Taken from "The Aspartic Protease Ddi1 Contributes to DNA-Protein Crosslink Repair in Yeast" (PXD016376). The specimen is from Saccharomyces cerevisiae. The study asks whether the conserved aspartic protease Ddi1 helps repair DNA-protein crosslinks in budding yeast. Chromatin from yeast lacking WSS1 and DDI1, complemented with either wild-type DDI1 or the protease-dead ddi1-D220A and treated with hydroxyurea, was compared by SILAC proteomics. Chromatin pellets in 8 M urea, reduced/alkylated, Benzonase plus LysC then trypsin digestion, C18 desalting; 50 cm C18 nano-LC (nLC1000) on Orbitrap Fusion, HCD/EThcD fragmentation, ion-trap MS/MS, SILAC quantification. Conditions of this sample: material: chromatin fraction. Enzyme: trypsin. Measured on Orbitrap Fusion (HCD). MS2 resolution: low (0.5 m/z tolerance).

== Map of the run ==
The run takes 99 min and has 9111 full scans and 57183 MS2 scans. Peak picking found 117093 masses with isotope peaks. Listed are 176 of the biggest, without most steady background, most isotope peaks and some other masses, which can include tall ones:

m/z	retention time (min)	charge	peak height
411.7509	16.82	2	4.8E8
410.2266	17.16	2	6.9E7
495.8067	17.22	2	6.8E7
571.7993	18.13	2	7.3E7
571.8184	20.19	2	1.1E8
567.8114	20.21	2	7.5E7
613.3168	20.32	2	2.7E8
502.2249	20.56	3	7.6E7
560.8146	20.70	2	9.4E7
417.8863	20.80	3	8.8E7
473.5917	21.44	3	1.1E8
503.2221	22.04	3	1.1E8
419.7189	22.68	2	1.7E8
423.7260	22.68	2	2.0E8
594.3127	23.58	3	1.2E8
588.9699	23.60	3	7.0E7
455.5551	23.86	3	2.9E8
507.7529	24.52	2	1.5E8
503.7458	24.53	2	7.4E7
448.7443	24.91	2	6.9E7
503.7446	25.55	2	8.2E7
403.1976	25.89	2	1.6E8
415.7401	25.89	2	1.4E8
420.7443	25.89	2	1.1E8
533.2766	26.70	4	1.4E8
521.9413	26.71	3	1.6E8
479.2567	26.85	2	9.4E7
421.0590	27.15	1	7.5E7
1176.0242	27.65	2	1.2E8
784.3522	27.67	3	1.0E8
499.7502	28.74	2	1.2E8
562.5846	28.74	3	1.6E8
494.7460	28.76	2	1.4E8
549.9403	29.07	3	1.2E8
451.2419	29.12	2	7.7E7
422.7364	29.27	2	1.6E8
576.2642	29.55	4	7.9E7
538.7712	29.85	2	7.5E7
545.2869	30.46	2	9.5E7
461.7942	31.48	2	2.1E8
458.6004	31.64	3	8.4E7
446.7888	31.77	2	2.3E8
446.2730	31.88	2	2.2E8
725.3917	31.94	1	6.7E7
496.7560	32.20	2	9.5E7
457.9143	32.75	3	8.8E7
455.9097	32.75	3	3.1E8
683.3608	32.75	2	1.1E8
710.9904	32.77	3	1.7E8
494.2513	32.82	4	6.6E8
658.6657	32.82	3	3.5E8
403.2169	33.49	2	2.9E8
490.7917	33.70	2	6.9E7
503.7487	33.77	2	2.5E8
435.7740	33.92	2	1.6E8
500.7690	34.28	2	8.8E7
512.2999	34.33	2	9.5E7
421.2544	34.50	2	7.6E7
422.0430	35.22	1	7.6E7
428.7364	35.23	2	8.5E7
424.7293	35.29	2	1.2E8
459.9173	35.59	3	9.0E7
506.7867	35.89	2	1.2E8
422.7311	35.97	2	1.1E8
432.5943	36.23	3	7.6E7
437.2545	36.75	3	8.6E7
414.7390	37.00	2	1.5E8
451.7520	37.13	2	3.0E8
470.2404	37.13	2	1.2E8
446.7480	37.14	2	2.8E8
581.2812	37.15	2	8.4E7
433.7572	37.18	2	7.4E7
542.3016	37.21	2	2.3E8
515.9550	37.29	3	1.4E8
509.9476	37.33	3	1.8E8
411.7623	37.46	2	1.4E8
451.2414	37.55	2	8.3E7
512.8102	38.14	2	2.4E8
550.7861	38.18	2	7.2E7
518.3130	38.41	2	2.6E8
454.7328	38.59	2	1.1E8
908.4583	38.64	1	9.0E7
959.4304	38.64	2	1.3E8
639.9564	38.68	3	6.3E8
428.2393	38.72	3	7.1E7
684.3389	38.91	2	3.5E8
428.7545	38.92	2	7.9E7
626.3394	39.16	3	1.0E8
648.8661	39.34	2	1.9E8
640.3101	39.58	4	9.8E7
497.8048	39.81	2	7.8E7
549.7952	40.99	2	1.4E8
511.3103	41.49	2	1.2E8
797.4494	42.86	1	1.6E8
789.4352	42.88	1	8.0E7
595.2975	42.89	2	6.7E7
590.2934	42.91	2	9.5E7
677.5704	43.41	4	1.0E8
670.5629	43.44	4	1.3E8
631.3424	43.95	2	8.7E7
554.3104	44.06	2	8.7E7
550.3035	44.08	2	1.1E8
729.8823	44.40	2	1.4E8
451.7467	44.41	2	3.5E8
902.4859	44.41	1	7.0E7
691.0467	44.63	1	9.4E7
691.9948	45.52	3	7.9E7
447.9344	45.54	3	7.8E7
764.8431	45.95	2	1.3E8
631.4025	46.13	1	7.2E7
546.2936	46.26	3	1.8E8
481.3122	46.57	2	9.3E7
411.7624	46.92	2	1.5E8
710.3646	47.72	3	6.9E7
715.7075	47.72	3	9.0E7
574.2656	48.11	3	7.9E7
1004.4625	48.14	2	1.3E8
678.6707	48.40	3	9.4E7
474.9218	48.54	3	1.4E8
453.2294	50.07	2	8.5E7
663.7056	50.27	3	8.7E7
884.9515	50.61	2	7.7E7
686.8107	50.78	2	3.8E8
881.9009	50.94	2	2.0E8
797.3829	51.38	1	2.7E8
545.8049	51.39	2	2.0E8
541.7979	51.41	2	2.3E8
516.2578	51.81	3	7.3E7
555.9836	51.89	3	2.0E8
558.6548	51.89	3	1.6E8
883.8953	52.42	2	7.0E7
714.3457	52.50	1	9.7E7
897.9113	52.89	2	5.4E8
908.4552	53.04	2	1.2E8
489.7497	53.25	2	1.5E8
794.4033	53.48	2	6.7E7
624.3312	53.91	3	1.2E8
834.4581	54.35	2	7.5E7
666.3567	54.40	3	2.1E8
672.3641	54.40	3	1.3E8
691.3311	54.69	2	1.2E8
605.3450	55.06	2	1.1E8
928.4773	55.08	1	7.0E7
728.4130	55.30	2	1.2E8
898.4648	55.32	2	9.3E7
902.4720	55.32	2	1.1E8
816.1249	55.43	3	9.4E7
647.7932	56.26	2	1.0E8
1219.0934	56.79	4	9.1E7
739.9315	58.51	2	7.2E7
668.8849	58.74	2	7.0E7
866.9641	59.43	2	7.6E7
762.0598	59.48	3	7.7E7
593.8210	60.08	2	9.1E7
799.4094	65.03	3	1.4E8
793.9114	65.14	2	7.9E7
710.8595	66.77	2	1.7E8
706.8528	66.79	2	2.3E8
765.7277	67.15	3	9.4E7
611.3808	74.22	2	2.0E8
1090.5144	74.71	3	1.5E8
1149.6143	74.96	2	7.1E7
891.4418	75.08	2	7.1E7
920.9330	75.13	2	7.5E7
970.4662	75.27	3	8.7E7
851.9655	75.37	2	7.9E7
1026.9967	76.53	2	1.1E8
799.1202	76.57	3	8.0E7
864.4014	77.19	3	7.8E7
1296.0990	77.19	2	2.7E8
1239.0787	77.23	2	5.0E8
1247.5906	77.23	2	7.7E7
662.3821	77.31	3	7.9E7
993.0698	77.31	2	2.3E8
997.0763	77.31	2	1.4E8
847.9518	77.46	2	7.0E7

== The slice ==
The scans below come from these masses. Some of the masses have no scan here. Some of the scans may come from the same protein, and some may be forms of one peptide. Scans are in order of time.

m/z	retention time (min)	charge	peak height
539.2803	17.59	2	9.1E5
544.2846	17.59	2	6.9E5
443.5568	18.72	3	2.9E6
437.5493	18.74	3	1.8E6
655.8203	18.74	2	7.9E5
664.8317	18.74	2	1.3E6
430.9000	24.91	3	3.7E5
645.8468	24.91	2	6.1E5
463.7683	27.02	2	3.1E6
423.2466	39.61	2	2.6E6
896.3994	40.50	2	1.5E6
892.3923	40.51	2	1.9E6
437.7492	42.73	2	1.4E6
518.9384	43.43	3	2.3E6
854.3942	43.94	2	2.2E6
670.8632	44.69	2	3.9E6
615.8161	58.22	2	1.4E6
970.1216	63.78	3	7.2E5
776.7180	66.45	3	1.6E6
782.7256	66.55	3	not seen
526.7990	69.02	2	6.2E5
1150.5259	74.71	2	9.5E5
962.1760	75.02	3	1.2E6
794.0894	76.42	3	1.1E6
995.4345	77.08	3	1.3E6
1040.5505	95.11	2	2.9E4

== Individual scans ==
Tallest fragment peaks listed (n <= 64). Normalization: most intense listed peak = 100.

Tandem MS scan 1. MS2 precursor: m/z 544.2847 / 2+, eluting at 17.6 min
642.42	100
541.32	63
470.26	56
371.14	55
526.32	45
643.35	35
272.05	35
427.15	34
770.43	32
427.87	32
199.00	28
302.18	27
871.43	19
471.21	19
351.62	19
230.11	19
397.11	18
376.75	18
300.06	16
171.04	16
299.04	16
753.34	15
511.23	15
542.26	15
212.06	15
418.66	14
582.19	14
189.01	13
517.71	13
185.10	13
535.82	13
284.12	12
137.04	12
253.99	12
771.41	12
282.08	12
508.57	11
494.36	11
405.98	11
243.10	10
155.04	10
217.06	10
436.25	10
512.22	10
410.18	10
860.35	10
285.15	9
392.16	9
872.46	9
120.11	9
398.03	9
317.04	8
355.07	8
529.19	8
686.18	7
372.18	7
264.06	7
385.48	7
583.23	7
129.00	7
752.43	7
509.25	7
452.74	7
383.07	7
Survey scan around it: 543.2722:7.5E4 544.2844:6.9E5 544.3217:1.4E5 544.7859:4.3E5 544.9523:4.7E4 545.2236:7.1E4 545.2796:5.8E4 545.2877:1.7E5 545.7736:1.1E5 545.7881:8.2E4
Matched peaks: y1+ +R(+10.01) = 185.10; y2+ +S = 272.05; y3+ +V = 371.14; y4+ +V = 470.26; y5+ +A = 541.32; y6+ +T = 642.42; y7+ +Q = 770.43; y8+ +T = 871.43; y8++ = 436.25; b2+ +ES = 217.06; y7-H2O+ = 752.43; y7-NH3+ = 753.34; b2-H2O+ = 199.00; b3-H2O+ = 300.06; b5-H2O+ = 529.19; a2+ = 189.01; y3+ M+1 = 372.18; y4+ M+1 = 471.21; y5+ M+1 = 542.26; y6+ M+1 = 643.35; y7+ M+1 = 771.41; y8+ M+1 = 872.46
Top candidate: ESTQTAVVSR(+10.01) (confidence 99%)
From: RNA cytidine acetyltransferase (KRE33, P53914)

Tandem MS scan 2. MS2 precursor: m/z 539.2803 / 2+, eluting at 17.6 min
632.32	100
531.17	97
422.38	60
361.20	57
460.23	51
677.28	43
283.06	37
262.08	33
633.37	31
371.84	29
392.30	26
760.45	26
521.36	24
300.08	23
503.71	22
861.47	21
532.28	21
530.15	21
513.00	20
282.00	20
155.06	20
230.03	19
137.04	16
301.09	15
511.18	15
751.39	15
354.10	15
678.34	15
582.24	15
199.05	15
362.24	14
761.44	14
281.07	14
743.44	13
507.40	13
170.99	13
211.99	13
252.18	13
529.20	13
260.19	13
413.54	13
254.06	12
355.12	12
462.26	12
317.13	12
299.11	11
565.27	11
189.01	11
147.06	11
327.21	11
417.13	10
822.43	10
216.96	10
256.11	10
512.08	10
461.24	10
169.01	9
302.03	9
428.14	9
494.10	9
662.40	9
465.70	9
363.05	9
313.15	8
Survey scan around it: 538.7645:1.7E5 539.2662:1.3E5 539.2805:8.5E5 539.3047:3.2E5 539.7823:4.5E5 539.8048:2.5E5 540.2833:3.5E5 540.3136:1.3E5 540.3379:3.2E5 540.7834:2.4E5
Against scan 1, the neutral mass is about 10.01 Da lighter. Shared peaks include scan 1's b2+. Shifted by that mass: that scan's y2+ to 262.08, y3+ to 361.20, y4+ to 460.23, y5+ to 531.17, y6+ to 632.32.
Matched peaks: y2+ +SR = 262.08; y3+ +V = 361.20; y4+ +V = 460.23; y5+ +A = 531.17; y6+ +T = 632.32; y7+ +Q = 760.45; y8+ +T = 861.47; b2+ +ES = 216.96; y8-H2O++ = 422.38; b2-H2O+ = 199.05; b3-H2O+ = 300.08; b4-H2O+ = 428.14; b5-H2O+ = 529.20; a2+ = 189.01; y3+ M+1 = 362.24; y4+ M+1 = 461.24; y5+ M+1 = 532.28; y6+ M+1 = 633.37; y7+ M+1 = 761.44
Top candidate: ESTQTAVVSR (confidence 99%)
From: RNA cytidine acetyltransferase (KRE33, P53914)

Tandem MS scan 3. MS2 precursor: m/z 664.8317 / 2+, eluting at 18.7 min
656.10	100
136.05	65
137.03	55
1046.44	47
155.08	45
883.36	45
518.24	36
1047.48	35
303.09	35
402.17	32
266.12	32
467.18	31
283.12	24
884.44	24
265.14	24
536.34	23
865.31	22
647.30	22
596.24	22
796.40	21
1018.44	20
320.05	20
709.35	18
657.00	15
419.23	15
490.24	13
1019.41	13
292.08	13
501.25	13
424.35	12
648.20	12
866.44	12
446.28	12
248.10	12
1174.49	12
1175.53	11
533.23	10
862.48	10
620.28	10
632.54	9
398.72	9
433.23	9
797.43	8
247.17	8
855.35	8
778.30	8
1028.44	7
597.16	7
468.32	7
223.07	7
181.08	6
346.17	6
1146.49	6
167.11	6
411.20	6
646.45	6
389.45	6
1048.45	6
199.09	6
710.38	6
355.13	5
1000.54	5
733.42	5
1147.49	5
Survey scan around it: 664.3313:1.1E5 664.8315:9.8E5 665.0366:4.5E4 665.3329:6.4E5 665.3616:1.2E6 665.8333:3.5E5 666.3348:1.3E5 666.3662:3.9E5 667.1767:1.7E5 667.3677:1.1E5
Matched peaks: y1+ +K(+8.01) = 155.08; y2+ +Q = 283.12; y3+ +Y = 446.28; y4+ +S = 533.23; y5+ +S = 620.28; y6+ +L = 733.42; y7+ +E = 862.48; b4+ = 467.18; b5+ +E = 596.24; b6+ +L = 709.35; b6++ = 355.13; b7+ +S = 796.40; b7++ = 398.72; b8+ +S = 883.36; b9+ +Y = 1046.44; b10+ +Q = 1174.49; y2-H2O+ = 265.14; y2-NH3+ = 266.12; b7-H2O+ = 778.30; b8-H2O+ = 865.31; b9-H2O+ = 1028.44; a8+ = 855.35; a9+ = 1018.44; a10+ = 1146.49; precursor-H2O++ = 656.10; Y immonium = 136.05; b4+ M+1 = 468.32; b5+ M+1 = 597.16; b6+ M+1 = 710.38; b7+ M+1 = 797.43; b8-H2O+ M+1 = 866.44; b8+ M+1 = 884.44; b9+ M+1 = 1047.48
Top candidate: R(+10.01)NADELSSYQK(+8.01) (confidence 99%)
From: Proteasome subunit alpha type-6 (PRE5, P40302)

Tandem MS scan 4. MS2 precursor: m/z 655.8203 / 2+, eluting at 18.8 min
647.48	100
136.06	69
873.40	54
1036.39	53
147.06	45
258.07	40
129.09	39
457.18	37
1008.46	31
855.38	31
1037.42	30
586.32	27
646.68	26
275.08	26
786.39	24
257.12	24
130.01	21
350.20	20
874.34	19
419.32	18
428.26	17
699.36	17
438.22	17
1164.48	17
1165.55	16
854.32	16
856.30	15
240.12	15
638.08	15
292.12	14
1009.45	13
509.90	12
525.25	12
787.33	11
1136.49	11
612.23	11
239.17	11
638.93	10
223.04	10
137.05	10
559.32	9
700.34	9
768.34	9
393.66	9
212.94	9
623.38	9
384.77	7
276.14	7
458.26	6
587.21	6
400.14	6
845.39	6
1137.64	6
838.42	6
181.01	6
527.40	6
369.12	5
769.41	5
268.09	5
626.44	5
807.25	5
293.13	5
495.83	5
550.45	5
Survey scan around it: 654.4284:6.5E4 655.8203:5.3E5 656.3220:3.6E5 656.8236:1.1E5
Matched peaks: y1+ +K = 147.06; y2+ +Q = 275.08; y3+ +Y = 438.22; y4+ +S = 525.25; y5+ +S = 612.23; y7+ +EL = 854.32; b4+ = 457.18; b5+ +E = 586.32; b6+ +L = 699.36; b6++ = 350.20; b7+ +S = 786.39; b7++ = 393.66; b8+ +S = 873.40; b9+ +Y = 1036.39; b10+ +Q = 1164.48; y2-H2O+ = 257.12; y2-NH3+ = 258.07; b7-H2O+ = 768.34; b8-H2O+ = 855.38; a8+ = 845.39; a1+ or y1-H2O+ = 129.09; y10-H2O+ or a10+ = 1136.49; precursor-H2O++ = 646.68; Y immonium = 136.06; b4+ M+1 = 458.26; b5+ M+1 = 587.21; b6+ M+1 = 700.34; b7+ M+1 = 787.33; b8-H2O+ M+1 = 856.30; b8+ M+1 = 874.34; b9+ M+1 = 1037.42
Top candidate: RNADELSSYQK (confidence 99%)
From: Proteasome subunit alpha type-6 (PRE5, P40302)

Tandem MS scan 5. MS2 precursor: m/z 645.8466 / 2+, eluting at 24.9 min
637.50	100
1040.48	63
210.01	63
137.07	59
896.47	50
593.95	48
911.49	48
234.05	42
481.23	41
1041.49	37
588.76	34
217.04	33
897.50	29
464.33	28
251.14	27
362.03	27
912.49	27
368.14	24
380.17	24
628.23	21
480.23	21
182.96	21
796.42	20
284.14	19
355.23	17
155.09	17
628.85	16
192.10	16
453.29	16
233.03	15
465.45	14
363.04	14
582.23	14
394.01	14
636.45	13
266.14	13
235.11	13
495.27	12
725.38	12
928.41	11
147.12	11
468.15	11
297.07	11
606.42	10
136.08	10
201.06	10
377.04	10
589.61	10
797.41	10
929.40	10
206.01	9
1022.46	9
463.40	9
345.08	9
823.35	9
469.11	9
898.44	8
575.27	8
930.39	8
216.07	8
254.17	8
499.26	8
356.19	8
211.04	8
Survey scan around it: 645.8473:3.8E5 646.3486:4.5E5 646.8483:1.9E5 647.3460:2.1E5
Matched peaks: y1+ +K(+8.01) = 155.09; y2+ +E = 284.14; y3+ +A = 355.23; y4+ +L = 468.15; y7+ +SGL = 725.38; y8+ +A = 796.42; y9+ +D = 911.49; y10+ +E = 1040.48; y11++ +K(+8.01) = 588.76; b2+ +NK(+8.01) = 251.14; b3+ +E = 380.17; b4+ +D = 495.27; b8+ = 823.35; y1-H2O+ = 137.07; y2-H2O+ = 266.14; y10-H2O+ = 1022.46; b2-H2O+ = 233.03; b2-NH3+ = 234.05; y8+ M+1 = 797.41; y9+ M+1 = 912.49; y10+ M+1 = 1041.49
Top candidate: NK(+8.01)EDASGLLAEK(+8.01) (confidence 99%)
From: Serine--tRNA ligase, cytoplasmic (SES1, P07284)

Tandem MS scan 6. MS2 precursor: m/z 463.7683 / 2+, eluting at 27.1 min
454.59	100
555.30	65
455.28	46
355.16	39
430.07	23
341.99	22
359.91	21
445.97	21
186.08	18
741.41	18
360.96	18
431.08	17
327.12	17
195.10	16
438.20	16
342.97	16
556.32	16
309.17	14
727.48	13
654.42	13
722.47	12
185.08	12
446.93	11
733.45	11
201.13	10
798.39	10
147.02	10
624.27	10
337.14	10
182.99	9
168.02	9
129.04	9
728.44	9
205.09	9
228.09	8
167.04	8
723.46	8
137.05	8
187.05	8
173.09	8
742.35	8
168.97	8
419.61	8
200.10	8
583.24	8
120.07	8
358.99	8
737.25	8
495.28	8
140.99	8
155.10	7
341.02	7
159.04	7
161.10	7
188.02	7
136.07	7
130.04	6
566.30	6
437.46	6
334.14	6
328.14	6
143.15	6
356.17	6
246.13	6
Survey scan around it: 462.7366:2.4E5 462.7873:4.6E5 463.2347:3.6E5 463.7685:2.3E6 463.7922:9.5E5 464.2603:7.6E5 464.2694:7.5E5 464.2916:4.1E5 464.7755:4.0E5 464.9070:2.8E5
Matched peaks: y1+ +R(+10.01) = 185.08; y3+ +GL = 355.16; y5+ +TV = 555.30; y6+ +V = 654.42; y7+ +S = 741.41; y8+ +G = 798.39; b2+ +QG = 186.08; b8+ = 742.35; y1-H2O+ = 167.04; y3-H2O+ = 337.14; b2-H2O+ or y1-NH3+ = 168.02; precursor-H2O++ = 454.59; y3+ M+1 = 356.17; y5+ M+1 = 556.32
Top candidate: QGSVTVGLR(+10.01) (confidence 99%)
From: Proteasome subunit alpha type-6 (PRE5, P40302)

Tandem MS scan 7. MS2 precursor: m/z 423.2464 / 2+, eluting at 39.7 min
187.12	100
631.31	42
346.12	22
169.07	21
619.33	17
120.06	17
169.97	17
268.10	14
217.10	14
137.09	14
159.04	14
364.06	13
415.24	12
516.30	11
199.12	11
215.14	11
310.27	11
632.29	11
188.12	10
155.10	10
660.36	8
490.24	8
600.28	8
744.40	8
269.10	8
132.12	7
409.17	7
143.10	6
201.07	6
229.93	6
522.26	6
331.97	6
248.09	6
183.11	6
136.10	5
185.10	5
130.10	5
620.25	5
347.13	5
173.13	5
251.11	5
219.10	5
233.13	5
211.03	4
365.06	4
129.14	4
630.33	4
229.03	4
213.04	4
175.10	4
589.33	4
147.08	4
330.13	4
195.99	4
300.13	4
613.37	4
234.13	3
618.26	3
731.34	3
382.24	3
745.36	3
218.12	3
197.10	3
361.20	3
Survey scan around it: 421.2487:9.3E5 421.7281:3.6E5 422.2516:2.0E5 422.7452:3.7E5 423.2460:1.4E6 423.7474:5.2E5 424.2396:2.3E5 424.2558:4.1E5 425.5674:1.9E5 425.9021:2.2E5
Matched peaks: y1+ +K(+8.01) = 155.10; y2+ +I = 268.10; y3+ +F = 415.24; y4+ +T = 516.30; y5+ +D = 631.31; y6+ +L = 744.40; b2+ +TL = 215.14; b3+ +D = 330.13; y1-H2O+ = 137.09; y2-NH3+ = 251.11; y5-H2O+ = 613.37; a2+ = 187.12; F immonium = 120.06; y5+ M+1 = 632.29; y6+ M+1 = 745.36
Top candidate: TLDTFIK(+8.01) (confidence 99%)
From: Proteasome subunit alpha type-6 (PRE5, P40302)

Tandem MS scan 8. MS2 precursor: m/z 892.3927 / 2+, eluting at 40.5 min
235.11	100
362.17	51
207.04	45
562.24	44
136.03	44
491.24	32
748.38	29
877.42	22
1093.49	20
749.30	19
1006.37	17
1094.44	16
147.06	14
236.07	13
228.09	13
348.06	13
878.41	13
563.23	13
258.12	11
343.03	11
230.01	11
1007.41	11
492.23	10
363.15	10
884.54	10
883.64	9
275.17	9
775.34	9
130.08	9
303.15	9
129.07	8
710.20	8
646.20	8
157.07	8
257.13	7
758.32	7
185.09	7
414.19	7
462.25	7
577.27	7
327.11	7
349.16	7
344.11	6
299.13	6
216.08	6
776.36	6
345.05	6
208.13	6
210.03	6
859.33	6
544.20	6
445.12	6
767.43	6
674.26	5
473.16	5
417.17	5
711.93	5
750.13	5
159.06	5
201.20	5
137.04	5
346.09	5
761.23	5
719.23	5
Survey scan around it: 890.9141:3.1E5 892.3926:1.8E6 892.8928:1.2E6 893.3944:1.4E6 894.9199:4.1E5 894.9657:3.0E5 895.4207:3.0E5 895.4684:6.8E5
Matched peaks: y1+ +K = 147.06; y2+ +Q = 275.17; y3+ +S = 362.17; y4+ +E = 491.24; y5+ +A = 562.24; y6+ +W = 748.38; y7+ +E = 877.42; y8+ +E = 1006.37; y9+ +S = 1093.49; y13++ = 775.34; b2+ +YA = 235.11; b3+ +I = 348.06; b4+ +N = 462.25; b5+ +D = 577.27; y1-H2O+ = 129.07; y1-NH3+ = 130.08; y2-H2O+ = 257.13; y2-NH3+ = 258.12; y4-H2O+ = 473.16; y5-H2O+ = 544.20; y7-H2O+ = 859.33; b4-NH3+ = 445.12; b6-NH3+ = 674.26; b7-NH3+ = 761.23; a2+ = 207.04; precursor-H2O++ = 883.64; W immonium = 159.06; y3+ M+1 = 363.15; y4+ M+1 = 492.23; y5+ M+1 = 563.23; y7+ M+1 = 878.41; y8+ M+1 = 1007.41; y9+ M+1 = 1094.44
Top candidate: YAINDNSEEWAESQK (confidence 99%)
From: RNA cytidine acetyltransferase (KRE33, P53914)

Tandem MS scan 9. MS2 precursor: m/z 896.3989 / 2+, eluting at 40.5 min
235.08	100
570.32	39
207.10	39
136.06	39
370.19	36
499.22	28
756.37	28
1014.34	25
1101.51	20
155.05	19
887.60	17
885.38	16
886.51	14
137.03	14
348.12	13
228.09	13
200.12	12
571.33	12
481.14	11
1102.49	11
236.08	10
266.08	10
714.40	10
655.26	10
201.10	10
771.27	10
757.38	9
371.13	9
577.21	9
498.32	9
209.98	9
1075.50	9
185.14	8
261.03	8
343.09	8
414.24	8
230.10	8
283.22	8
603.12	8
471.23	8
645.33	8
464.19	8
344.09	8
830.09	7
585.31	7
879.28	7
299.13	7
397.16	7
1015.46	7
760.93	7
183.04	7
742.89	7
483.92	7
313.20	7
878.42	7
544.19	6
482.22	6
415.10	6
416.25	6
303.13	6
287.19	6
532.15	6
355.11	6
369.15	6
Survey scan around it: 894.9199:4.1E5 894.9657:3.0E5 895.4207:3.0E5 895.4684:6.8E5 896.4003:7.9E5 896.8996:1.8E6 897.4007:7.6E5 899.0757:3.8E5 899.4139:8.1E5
Against scan 8, the neutral mass is about 8.01 Da heavier. Recurring here: that scan's b2+, b3+ and b5+. Moved by the same mass: that scan's y1+ to 155.05, y2+ to 283.22, y3+ to 370.19, y4+ to 499.22, y5+ to 570.32.
Matched peaks: y1+ +K(+8.01) = 155.05; y2+ +Q = 283.22; y3+ +S = 370.19; y4+ +E = 499.22; y5+ +A = 570.32; y6+ +W = 756.37; y7+ +E = 885.38; y8+ +E = 1014.34; y9+ +S = 1101.51; b2+ +YA = 235.08; b3+ +I = 348.12; b5+ +ND = 577.21; y2-NH3+ = 266.08; y4-H2O+ = 481.14; a2+ = 207.10; a8+ = 879.28; precursor-H2O++ = 887.60; y3+ M+1 = 371.13; y5+ M+1 = 571.33; y6+ M+1 = 757.38; y8+ M+1 = 1015.46; y9+ M+1 = 1102.49
Top candidate: YAINDNSEEWAESQK(+8.01) (confidence 99%)
From: RNA cytidine acetyltransferase (KRE33, P53914)

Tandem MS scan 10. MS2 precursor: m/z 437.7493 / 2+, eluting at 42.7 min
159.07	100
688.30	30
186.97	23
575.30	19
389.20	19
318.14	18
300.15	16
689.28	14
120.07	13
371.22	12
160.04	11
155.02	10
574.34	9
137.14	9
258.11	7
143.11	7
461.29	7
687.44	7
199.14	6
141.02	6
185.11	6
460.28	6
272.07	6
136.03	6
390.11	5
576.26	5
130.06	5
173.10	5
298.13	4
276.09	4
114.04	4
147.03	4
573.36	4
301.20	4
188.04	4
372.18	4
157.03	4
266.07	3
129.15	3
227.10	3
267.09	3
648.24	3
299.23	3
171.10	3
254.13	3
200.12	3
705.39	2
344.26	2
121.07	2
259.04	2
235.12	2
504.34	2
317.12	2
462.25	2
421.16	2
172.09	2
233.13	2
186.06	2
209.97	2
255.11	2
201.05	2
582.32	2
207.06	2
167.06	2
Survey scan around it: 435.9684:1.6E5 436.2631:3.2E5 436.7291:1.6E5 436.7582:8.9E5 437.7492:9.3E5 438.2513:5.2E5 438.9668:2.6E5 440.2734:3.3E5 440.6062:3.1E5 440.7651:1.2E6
Matched peaks: y1+ +K(+8.01) = 155.02; y2+ +Y = 318.14; y3+ +A = 389.20; y4+ +W = 575.30; y5+ +L = 688.30; b2+ +SV = 186.97; b3+ +L = 300.15; y1-H2O+ = 137.14; y3-H2O+ = 371.22; a3+ = 272.07; Y immonium = 136.03; y3+ M+1 = 390.11; y4+ M+1 = 576.26; y5+ M+1 = 689.28
Top candidate: SVLWAYK(+8.01) (confidence 99%)
From: RNA cytidine acetyltransferase (KRE33, P53914)

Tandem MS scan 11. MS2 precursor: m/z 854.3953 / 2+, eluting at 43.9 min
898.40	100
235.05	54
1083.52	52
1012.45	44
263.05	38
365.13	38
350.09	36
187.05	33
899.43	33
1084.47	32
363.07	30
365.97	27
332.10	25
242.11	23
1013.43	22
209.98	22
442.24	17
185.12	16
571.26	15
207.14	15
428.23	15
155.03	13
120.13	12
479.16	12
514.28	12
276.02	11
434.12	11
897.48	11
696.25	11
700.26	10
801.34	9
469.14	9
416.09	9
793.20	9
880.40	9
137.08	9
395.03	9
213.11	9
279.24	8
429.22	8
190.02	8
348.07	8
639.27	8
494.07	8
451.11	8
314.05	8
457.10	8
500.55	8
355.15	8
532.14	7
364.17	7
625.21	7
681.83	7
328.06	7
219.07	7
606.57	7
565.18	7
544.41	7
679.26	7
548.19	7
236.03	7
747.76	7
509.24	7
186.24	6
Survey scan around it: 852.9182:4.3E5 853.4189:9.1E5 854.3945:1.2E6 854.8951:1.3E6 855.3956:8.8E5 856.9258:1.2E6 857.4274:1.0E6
Matched peaks: y1+ +K(+8.01) = 155.03; y2+ +S = 242.11; y3+ +I = 355.15; y4+ +S = 442.24; y5+ +E = 571.26; y6+ +E = 700.26; y7+ +T = 801.34; y8+ +P = 898.40; y9+ +N = 1012.45; y10+ +A = 1083.52; b2+ +MM = 263.05; b3+ +S = 350.09; b5+ +FQ = 625.21; b6+ +A = 696.25; y1-H2O+ = 137.08; y8-H2O+ = 880.40; b3-H2O+ = 332.10; b4-H2O+ = 479.16; b6-NH3+ = 679.26; b7-NH3+ = 793.20; a2+ = 235.05; a4+ = 469.14; F immonium = 120.13; y8+ M+1 = 899.43; y9+ M+1 = 1013.43; y10+ M+1 = 1084.47
Top candidate: MMSFQANPTEESISK(+8.01) (confidence 99%)
From: DNA-directed RNA polymerases I, II, and III subunit RPABC1 (RPB5, P20434)

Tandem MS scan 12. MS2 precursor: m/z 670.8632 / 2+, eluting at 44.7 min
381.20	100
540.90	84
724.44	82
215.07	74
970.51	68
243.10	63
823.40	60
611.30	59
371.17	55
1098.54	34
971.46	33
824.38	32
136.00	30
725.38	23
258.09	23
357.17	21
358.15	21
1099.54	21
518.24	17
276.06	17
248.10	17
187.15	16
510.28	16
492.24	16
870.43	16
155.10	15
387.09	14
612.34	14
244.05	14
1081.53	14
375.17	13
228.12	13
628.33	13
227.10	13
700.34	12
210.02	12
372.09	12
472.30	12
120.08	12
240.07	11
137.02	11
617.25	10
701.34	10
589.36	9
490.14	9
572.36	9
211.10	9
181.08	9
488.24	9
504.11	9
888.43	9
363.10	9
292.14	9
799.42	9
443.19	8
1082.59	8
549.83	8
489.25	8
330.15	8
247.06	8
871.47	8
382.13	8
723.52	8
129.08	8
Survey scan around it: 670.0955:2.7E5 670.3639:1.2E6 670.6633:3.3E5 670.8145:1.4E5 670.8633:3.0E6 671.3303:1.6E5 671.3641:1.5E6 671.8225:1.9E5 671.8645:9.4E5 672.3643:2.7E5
Matched peaks: y1+ +K(+8.01) = 155.10; y3+ +PE = 381.20; y4+ +E = 510.28; y5+ +T = 611.30; y6+ +I = 724.44; y7+ +V = 823.40; y8+ +F = 970.51; y9+ +Q = 1098.54; y9++ = 549.83; b2+ +IE = 243.10; b3+ +Q = 371.17; b4+ +F = 518.24; b5+ +V = 617.25; y4-H2O+ = 492.24; y9-NH3+ = 1081.53; a2+ = 215.07; a5+ = 589.36; F immonium = 120.08; b3+ M+1 = 372.09; y3+ M+1 = 382.13; y5+ M+1 = 612.34; y6+ M+1 = 725.38; y7+ M+1 = 824.38; y8+ M+1 = 971.46; y9-NH3+ M+1 = 1082.59; y9+ M+1 = 1099.54
Top candidate: IEQFVITEPEK(+8.01) (confidence 99%)
From: Serine--tRNA ligase, cytoplasmic (SES1, P07284)

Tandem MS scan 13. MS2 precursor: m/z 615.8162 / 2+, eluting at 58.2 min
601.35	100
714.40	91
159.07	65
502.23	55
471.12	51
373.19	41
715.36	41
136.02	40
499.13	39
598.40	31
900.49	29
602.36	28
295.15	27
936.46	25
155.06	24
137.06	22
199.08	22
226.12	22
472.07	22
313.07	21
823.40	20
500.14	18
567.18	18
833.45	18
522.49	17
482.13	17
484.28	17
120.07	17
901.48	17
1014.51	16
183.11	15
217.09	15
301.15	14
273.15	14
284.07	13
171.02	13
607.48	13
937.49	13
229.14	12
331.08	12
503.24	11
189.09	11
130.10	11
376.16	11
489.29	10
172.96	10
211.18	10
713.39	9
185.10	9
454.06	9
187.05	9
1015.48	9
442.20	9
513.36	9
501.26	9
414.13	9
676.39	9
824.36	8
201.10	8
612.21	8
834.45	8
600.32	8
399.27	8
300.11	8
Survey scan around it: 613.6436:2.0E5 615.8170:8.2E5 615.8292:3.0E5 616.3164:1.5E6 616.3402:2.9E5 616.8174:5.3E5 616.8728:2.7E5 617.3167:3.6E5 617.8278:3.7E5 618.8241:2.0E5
Matched peaks: y1+ +K(+8.01) = 155.06; y2+ +A = 226.12; y3+ +F = 373.19; y4+ +E = 502.23; y5+ +V = 601.35; y5++ = 301.15; y6+ +L = 714.40; y7+ +W = 900.49; y8+ +N = 1014.51; b2+ +ES = 217.09; b3+ +N = 331.08; y4-H2O+ = 484.28; b2-H2O+ = 199.08; b3-H2O+ = 313.07; b4-H2O+ = 499.13; b5-H2O+ = 612.21; a2+ = 189.09; F immonium = 120.07; W immonium = 159.07; y4+ M+1 = 503.24; y5+ M+1 = 602.36; y6+ M+1 = 715.36; y7+ M+1 = 901.48; y8+ M+1 = 1015.48
Top candidate: ESNWLVEFAK(+8.01) (confidence 99%)
From: RNA cytidine acetyltransferase (KRE33, P53914)

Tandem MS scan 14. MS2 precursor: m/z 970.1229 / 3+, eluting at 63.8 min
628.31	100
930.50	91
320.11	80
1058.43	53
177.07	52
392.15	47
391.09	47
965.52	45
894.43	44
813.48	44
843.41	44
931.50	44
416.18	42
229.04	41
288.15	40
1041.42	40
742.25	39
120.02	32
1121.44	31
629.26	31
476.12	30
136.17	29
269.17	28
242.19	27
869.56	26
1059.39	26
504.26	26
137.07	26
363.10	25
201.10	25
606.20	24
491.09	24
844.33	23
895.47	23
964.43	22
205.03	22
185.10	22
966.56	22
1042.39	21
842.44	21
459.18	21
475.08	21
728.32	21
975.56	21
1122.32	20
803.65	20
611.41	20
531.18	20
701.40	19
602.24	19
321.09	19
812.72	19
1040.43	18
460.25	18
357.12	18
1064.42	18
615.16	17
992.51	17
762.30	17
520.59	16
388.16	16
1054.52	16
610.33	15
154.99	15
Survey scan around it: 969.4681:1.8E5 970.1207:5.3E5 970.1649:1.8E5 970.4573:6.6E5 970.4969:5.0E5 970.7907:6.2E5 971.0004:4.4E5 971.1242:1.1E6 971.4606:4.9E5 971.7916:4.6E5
Matched peaks: y1+ +K(+8.01) = 154.99; y2+ +N = 269.17; y3+ +F = 416.18; y4+ +D = 531.18; y5+ +P = 628.31; y6+ +N = 742.25; y7+ +T = 843.41; y8+ +S = 930.50; y9+ +Q = 1058.43; b2+ +GF = 205.03; b3+ +D = 320.11; b4+ +A = 391.09; b5+ +L = 504.26; b14++ = 812.72; b15++ +I = 869.56; y5-H2O+ = 610.33; y9-H2O+ = 1040.43; y9-NH3+ = 1041.42; a2+ = 177.07; F immonium = 120.02; Y immonium = 136.17; y5+ M+1 = 629.26; y7+ M+1 = 844.33; y8+ M+1 = 931.50; y9-NH3+ M+1 = 1042.39; y9+ M+1 = 1059.39
Top candidate: GFDALGYQEHIDYDIIQSTNPDFNK(+8.01) (confidence 99%)
From: RNA cytidine acetyltransferase (KRE33, P53914)

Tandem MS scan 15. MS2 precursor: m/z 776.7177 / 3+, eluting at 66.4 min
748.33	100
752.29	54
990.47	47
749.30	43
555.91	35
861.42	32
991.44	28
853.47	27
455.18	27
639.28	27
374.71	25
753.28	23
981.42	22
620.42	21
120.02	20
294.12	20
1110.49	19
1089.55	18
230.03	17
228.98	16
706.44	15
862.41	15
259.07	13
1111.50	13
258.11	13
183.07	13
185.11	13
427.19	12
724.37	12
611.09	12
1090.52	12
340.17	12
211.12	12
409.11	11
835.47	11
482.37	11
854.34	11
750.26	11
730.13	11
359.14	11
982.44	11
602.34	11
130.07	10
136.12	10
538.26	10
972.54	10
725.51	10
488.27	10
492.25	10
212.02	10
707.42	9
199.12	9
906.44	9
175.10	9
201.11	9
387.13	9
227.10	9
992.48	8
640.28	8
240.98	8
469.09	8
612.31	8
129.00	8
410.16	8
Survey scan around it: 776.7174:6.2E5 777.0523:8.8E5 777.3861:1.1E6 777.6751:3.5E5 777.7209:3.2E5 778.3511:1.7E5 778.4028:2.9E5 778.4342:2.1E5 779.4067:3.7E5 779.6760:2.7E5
Matched peaks: y2+ +FK = 294.12; y3+ +D = 409.11; y4+ +E = 538.26; y6+ +PL = 748.33; y6++ = 374.71; y7+ +L = 861.42; y8+ +E = 990.47; y9+ +V = 1089.55; b4+ = 492.25; b5+ +F = 639.28; b6+ +I = 752.29; b7+ +T = 853.47; b7++ = 427.19; b8+ +Q = 981.42; b9+ +E = 1110.49; b9++ = 555.91; b10++ +E = 620.42; y1-NH3+ = 130.07; a6+ = 724.37; F immonium = 120.02; Y immonium = 136.12; b5+ M+1 = 640.28; y6+ M+1 = 749.30; b6+ M+1 = 753.28; b7+ M+1 = 854.34; y7+ M+1 = 862.41; b8+ M+1 = 982.44; y8+ M+1 = 991.44; y9+ M+1 = 1090.52; b9+ M+1 = 1111.50
Top candidate: DRGYFITQEEVELPLEDFK (confidence 99%)
From: DNA-directed RNA polymerases I, II, and III subunit RPABC1 (RPB5, P20434)

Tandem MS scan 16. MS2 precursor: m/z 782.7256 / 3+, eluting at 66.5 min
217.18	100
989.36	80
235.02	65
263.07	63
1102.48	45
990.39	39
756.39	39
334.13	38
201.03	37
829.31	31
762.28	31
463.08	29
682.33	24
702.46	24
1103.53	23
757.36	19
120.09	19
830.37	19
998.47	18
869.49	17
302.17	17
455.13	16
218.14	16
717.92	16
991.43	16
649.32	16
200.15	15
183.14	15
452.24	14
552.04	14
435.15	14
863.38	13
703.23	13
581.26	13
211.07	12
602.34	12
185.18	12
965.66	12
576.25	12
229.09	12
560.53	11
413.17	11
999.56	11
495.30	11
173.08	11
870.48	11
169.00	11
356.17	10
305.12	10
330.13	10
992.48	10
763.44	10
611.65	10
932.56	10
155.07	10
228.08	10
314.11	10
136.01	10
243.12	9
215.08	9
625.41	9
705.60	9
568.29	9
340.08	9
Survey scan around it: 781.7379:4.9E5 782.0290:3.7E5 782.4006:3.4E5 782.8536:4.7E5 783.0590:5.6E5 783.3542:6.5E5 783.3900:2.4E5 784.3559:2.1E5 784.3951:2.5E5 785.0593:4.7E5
Matched peaks: y1+ +K(+8.01) = 155.07; y2+ +F = 302.17; y5++ +LED = 330.13; y6+ +P = 756.39; y7+ +L = 869.49; y8+ +E = 998.47; b5+ = 649.32; b6+ +I = 762.28; b7+ +T = 863.38; b10++ +QEE = 625.41; b16++ = 965.66; b9-H2O+ = 1102.48; F immonium = 120.09; Y immonium = 136.01; y6+ M+1 = 757.36; b6+ M+1 = 763.44; y7+ M+1 = 870.48; y8+ M+1 = 999.56; b9-H2O+ M+1 = 1103.53
Top candidate: DR(+10.01)GYFITQEEVELPLEDFK(+8.01) (confidence 99%)
From: DNA-directed RNA polymerases I, II, and III subunit RPABC1 (RPB5, P20434)

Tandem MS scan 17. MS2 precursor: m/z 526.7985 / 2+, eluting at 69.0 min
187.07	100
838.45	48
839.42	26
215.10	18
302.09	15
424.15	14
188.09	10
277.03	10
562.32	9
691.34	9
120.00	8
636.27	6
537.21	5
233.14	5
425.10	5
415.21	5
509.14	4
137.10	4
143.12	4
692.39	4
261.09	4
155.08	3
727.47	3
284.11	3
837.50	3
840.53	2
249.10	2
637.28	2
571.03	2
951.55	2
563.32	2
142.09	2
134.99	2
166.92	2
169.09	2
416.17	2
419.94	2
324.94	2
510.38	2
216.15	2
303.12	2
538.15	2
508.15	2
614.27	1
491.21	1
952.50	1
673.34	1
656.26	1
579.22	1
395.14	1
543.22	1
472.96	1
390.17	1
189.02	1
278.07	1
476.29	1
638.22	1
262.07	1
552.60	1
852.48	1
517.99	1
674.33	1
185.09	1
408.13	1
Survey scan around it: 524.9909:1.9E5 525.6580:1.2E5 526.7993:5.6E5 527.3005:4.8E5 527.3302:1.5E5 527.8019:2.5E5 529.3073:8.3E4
Matched peaks: y1+ +K(+8.01) = 155.08; y2+ +F = 302.09; y3+ +I = 415.21; y4+ +F = 562.32; y5+ +E = 691.34; y6+ +F = 838.45; y7+ +L = 951.55; b2+ +TL = 215.10; y1-H2O+ = 137.10; y2-H2O+ = 284.11; a2+ = 187.07; F immonium = 120.00; y4+ M+1 = 563.32; y5+ M+1 = 692.39; y6+ M+1 = 839.42; y7+ M+1 = 952.50
Top candidate: TLFEFIFK(+8.01) (confidence 99%)
From: RNA cytidine acetyltransferase (KRE33, P53914)

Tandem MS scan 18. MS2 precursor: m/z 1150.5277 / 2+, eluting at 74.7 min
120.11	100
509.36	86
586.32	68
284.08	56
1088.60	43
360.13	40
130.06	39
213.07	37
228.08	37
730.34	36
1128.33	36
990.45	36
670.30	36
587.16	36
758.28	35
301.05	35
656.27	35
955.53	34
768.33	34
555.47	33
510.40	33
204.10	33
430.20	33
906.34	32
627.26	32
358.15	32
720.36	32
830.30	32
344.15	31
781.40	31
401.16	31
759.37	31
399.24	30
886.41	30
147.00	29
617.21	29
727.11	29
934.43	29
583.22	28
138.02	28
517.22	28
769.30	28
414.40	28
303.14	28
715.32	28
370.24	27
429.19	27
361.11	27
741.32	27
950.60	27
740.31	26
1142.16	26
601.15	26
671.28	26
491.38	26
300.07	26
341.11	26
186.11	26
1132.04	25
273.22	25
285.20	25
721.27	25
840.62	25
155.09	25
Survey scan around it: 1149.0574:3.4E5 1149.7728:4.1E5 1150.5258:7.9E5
Matched peaks: y1+ +K = 147.00; y3+ +GV = 303.14; y6+ +PSV = 586.32; y7+ +E = 715.32; y8+ +D = 830.30; y9+ +C(+57.02) = 990.45; b3+ +FPD = 360.13; b4+ +M = 491.38; b8+ = 934.43; y2-H2O+ = 228.08; b6-H2O+ = 617.21; b7-H2O+ = 730.34
Top candidate: FPDMGSLWVEFC(+57.02)DEPSVGVK via the M+1 peak (confidence 90%)
From: DNA-directed RNA polymerases I, II, and III subunit RPABC1 (RPB5, P20434)

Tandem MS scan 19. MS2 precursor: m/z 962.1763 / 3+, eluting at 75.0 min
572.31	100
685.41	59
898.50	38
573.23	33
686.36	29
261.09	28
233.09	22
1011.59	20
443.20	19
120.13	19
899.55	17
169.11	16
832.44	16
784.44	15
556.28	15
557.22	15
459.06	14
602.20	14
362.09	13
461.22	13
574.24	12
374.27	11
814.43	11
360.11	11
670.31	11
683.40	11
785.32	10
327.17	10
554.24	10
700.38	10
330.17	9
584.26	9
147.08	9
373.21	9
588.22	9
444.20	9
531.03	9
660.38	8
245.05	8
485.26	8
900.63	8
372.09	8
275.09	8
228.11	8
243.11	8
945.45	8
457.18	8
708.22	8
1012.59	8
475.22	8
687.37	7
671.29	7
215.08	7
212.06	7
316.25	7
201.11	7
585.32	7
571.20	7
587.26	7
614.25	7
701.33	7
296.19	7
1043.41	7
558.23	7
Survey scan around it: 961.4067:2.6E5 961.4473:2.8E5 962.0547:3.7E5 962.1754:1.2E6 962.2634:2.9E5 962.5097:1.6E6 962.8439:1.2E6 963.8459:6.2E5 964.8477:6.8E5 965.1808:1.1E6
Matched peaks: y1+ +K = 147.08; y3+ +GA = 275.09; y4+ +S = 362.09; y5+ +L = 475.22; y6+ +P = 572.31; y7+ +L = 685.41; y8+ +V = 784.44; y9+ +N = 898.50; y10+ +L = 1011.59; b2+ +FI = 261.09; b3+ +L = 374.27; b4+ +S = 461.22; b6++ +LG = 316.25; b8+ +SN = 832.44; b10+ +PN = 1043.41; b13++ +C(+57.02)LV = 708.22; y2-NH3+ = 201.11; y5-H2O+ = 457.18; b2-H2O+ = 243.11; b4-H2O+ = 443.20; b5-H2O+ = 556.28; b7-H2O+ = 700.38; b8-H2O+ = 814.43; a2+ = 233.09; F immonium = 120.13; y6+ M+1 = 573.23; y7+ M+1 = 686.36; y9+ M+1 = 899.55; y10+ M+1 = 1012.59
Top candidate: FILSLGSNPNC(+57.02)LVVDDELNVLPLSGAK (confidence 99%)
From: RNA cytidine acetyltransferase (KRE33, P53914)

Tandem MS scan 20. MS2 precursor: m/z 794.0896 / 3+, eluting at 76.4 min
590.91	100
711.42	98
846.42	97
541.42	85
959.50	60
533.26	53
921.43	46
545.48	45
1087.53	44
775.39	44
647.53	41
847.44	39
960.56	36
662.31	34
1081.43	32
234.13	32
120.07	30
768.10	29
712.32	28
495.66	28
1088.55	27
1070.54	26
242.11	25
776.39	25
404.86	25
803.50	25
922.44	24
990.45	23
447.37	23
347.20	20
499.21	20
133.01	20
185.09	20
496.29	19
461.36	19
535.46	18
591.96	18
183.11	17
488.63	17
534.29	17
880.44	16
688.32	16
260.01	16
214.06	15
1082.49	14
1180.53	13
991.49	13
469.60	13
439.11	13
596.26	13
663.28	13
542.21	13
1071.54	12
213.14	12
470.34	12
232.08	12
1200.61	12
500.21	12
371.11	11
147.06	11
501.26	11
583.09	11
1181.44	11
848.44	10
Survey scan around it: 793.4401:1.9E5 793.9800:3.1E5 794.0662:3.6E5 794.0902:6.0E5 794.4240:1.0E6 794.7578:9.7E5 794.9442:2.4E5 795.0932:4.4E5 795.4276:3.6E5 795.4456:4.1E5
Matched peaks: y1+ +K = 147.06; y2+ +S = 234.13; y3+ +I = 347.20; y5+ +GE = 533.26; y6+ +E = 662.31; y7+ +L = 775.39; y8+ +A = 846.42; y9+ +I = 959.50; y10+ +Q = 1087.53; y11+ +I = 1200.61; b5+ = 499.21; b6+ +P = 596.26; b8++ +DP = 404.86; b9+ +L = 921.43; b9++ = 461.36; b10+ +C(+57.02) = 1081.43; b10++ = 541.42; b11+ +V = 1180.53; b11++ = 590.91; b12++ +I = 647.53; b14++ +QI = 768.10; b15++ +A = 803.50; y10-NH3+ = 1070.54; b13++ or b7+ = 711.42; y5+ M+1 = 534.29; y6+ M+1 = 663.28; y7+ M+1 = 776.39; y8+ M+1 = 847.44; b9+ M+1 = 922.44; y9+ M+1 = 960.56; y10-NH3+ M+1 = 1071.54; b10+ M+1 = 1082.49; y10+ M+1 = 1088.55; b11+ M+1 = 1181.44
Top candidate: DGGRIPDPLC(+57.02)VIQIALEGEISK (confidence 99%)
From: RNA cytidine acetyltransferase (KRE33, P53914)

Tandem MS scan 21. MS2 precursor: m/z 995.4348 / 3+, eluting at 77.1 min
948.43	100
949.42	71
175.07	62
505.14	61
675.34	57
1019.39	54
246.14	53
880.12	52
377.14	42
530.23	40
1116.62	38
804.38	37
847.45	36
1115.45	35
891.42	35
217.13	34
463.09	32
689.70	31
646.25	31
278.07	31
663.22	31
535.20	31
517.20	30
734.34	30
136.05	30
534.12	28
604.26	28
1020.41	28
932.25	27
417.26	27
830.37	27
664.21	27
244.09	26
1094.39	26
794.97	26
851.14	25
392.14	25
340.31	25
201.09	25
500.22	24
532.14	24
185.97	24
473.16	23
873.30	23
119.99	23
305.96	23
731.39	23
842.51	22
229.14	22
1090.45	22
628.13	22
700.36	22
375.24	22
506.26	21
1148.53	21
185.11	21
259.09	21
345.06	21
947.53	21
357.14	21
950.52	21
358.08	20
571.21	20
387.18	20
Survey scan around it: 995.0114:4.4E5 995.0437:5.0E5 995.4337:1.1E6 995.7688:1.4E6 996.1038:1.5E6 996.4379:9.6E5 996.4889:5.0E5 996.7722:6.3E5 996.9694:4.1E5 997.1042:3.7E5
Matched peaks: y1+ +R = 175.07; y3+ +AM = 377.14; y4+ +Q = 505.14; y5+ +V = 604.26; y6+ +A = 675.34; y7+ +E = 804.38; y8+ +S = 891.42; y9+ +G = 948.43; y10+ +A = 1019.39; y11+ +E = 1148.53; b2+ +NY = 278.07; b3+ +N = 392.14; b4+ +A = 463.09; b5+ +A = 534.12; b6+ +E = 663.22; b7+ +A = 734.34; b8+ +L = 847.45; b10+ +DQ = 1090.45; b5-NH3+ = 517.20; b6-NH3+ = 646.25; b8-NH3+ = 830.37; b13-H2O++ = 731.39; y16-H2O++ or y8-H2O+ = 873.30; Y immonium = 136.05; y4+ M+1 = 506.26; y9+ M+1 = 949.42; y10+ M+1 = 1020.41
Top candidate: NYNAAEALDQMEEDLEEAGSEAVQAMR (confidence 99%)
From: RNA cytidine acetyltransferase (KRE33, P53914)

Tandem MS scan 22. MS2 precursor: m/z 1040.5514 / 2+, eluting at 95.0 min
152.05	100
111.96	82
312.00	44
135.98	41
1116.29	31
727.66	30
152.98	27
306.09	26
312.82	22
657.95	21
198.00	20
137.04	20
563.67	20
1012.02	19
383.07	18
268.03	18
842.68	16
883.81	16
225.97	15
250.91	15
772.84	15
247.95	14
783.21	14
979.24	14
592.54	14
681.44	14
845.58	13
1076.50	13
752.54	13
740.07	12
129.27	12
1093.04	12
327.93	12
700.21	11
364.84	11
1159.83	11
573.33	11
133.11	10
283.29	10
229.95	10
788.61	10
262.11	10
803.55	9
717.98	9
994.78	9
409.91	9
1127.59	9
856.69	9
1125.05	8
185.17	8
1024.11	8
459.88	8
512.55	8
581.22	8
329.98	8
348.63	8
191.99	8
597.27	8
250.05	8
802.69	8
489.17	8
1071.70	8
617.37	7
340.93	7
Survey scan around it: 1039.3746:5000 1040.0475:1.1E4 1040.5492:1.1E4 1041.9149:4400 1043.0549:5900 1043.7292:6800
Matched peaks: no ion series assigned
Top candidate: no reliable match

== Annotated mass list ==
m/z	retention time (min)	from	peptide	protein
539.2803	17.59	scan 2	ESTQTAVVSR	KRE33
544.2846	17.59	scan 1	ESTQTAVVSR(+10.01)	KRE33
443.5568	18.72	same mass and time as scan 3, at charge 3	R(+10.01)NADELSSYQK(+8.01)	PRE5
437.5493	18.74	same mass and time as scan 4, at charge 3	RNADELSSYQK	PRE5
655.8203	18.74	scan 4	RNADELSSYQK	PRE5
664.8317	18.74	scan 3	R(+10.01)NADELSSYQK(+8.01)	PRE5
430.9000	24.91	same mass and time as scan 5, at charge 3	NK(+8.01)EDASGLLAEK(+8.01)	SES1
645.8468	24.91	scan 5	NK(+8.01)EDASGLLAEK(+8.01)	SES1
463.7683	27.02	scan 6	QGSVTVGLR(+10.01)	PRE5
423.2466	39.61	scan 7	TLDTFIK(+8.01)	PRE5
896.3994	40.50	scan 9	YAINDNSEEWAESQK(+8.01)	KRE33
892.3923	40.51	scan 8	YAINDNSEEWAESQK	KRE33
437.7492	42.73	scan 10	SVLWAYK(+8.01)	KRE33
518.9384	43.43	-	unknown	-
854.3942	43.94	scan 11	MMSFQANPTEESISK(+8.01)	RPB5
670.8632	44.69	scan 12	IEQFVITEPEK(+8.01)	SES1
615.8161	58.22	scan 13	ESNWLVEFAK(+8.01)	KRE33
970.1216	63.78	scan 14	GFDALGYQEHIDYDIIQSTNPDFNK(+8.01)	KRE33
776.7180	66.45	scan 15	DRGYFITQEEVELPLEDFK	RPB5
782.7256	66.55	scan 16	DR(+10.01)GYFITQEEVELPLEDFK(+8.01)	RPB5
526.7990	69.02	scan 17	TLFEFIFK(+8.01)	KRE33
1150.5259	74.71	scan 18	FPDMGSLWVEFC(+57.02)DEPSVGVK via the M+1 peak	RPB5
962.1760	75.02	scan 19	FILSLGSNPNC(+57.02)LVVDDELNVLPLSGAK	KRE33
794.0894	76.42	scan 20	DGGRIPDPLC(+57.02)VIQIALEGEISK	KRE33
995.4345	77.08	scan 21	NYNAAEALDQMEEDLEEAGSEAVQAMR	KRE33
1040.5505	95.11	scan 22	unknown	-

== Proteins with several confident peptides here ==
- Scans 1, 2, 8, 9, 10, 13, 14, 17, 19, 20 and 21: 9 peptides of RNA cytidine acetyltransferase (KRE33, P53914). These scans cover residues 54-60, 188-214, 320-352, 440-449, 575-596, 770-779, 954-980 and 995-1009 of its 1056 residues.
- Scans 3, 4, 6 and 7: 3 peptides of Proteasome subunit alpha type-6 (PRE5, P40302). These scans cover residues 31-39, 51-61 and 175-181 of its 234 residues.
- Scans 5 and 12: 2 peptides of Serine--tRNA ligase, cytoplasmic (SES1, P07284). These scans cover residues 69-80 and 301-311 of its 462 residues.
- Scans 11, 15, 16 and 18: 3 peptides of DNA-directed RNA polymerases I, II, and III subunit RPABC1 (RPB5, P20434). These scans cover residues 25-43 and 57-91 of its 215 residues.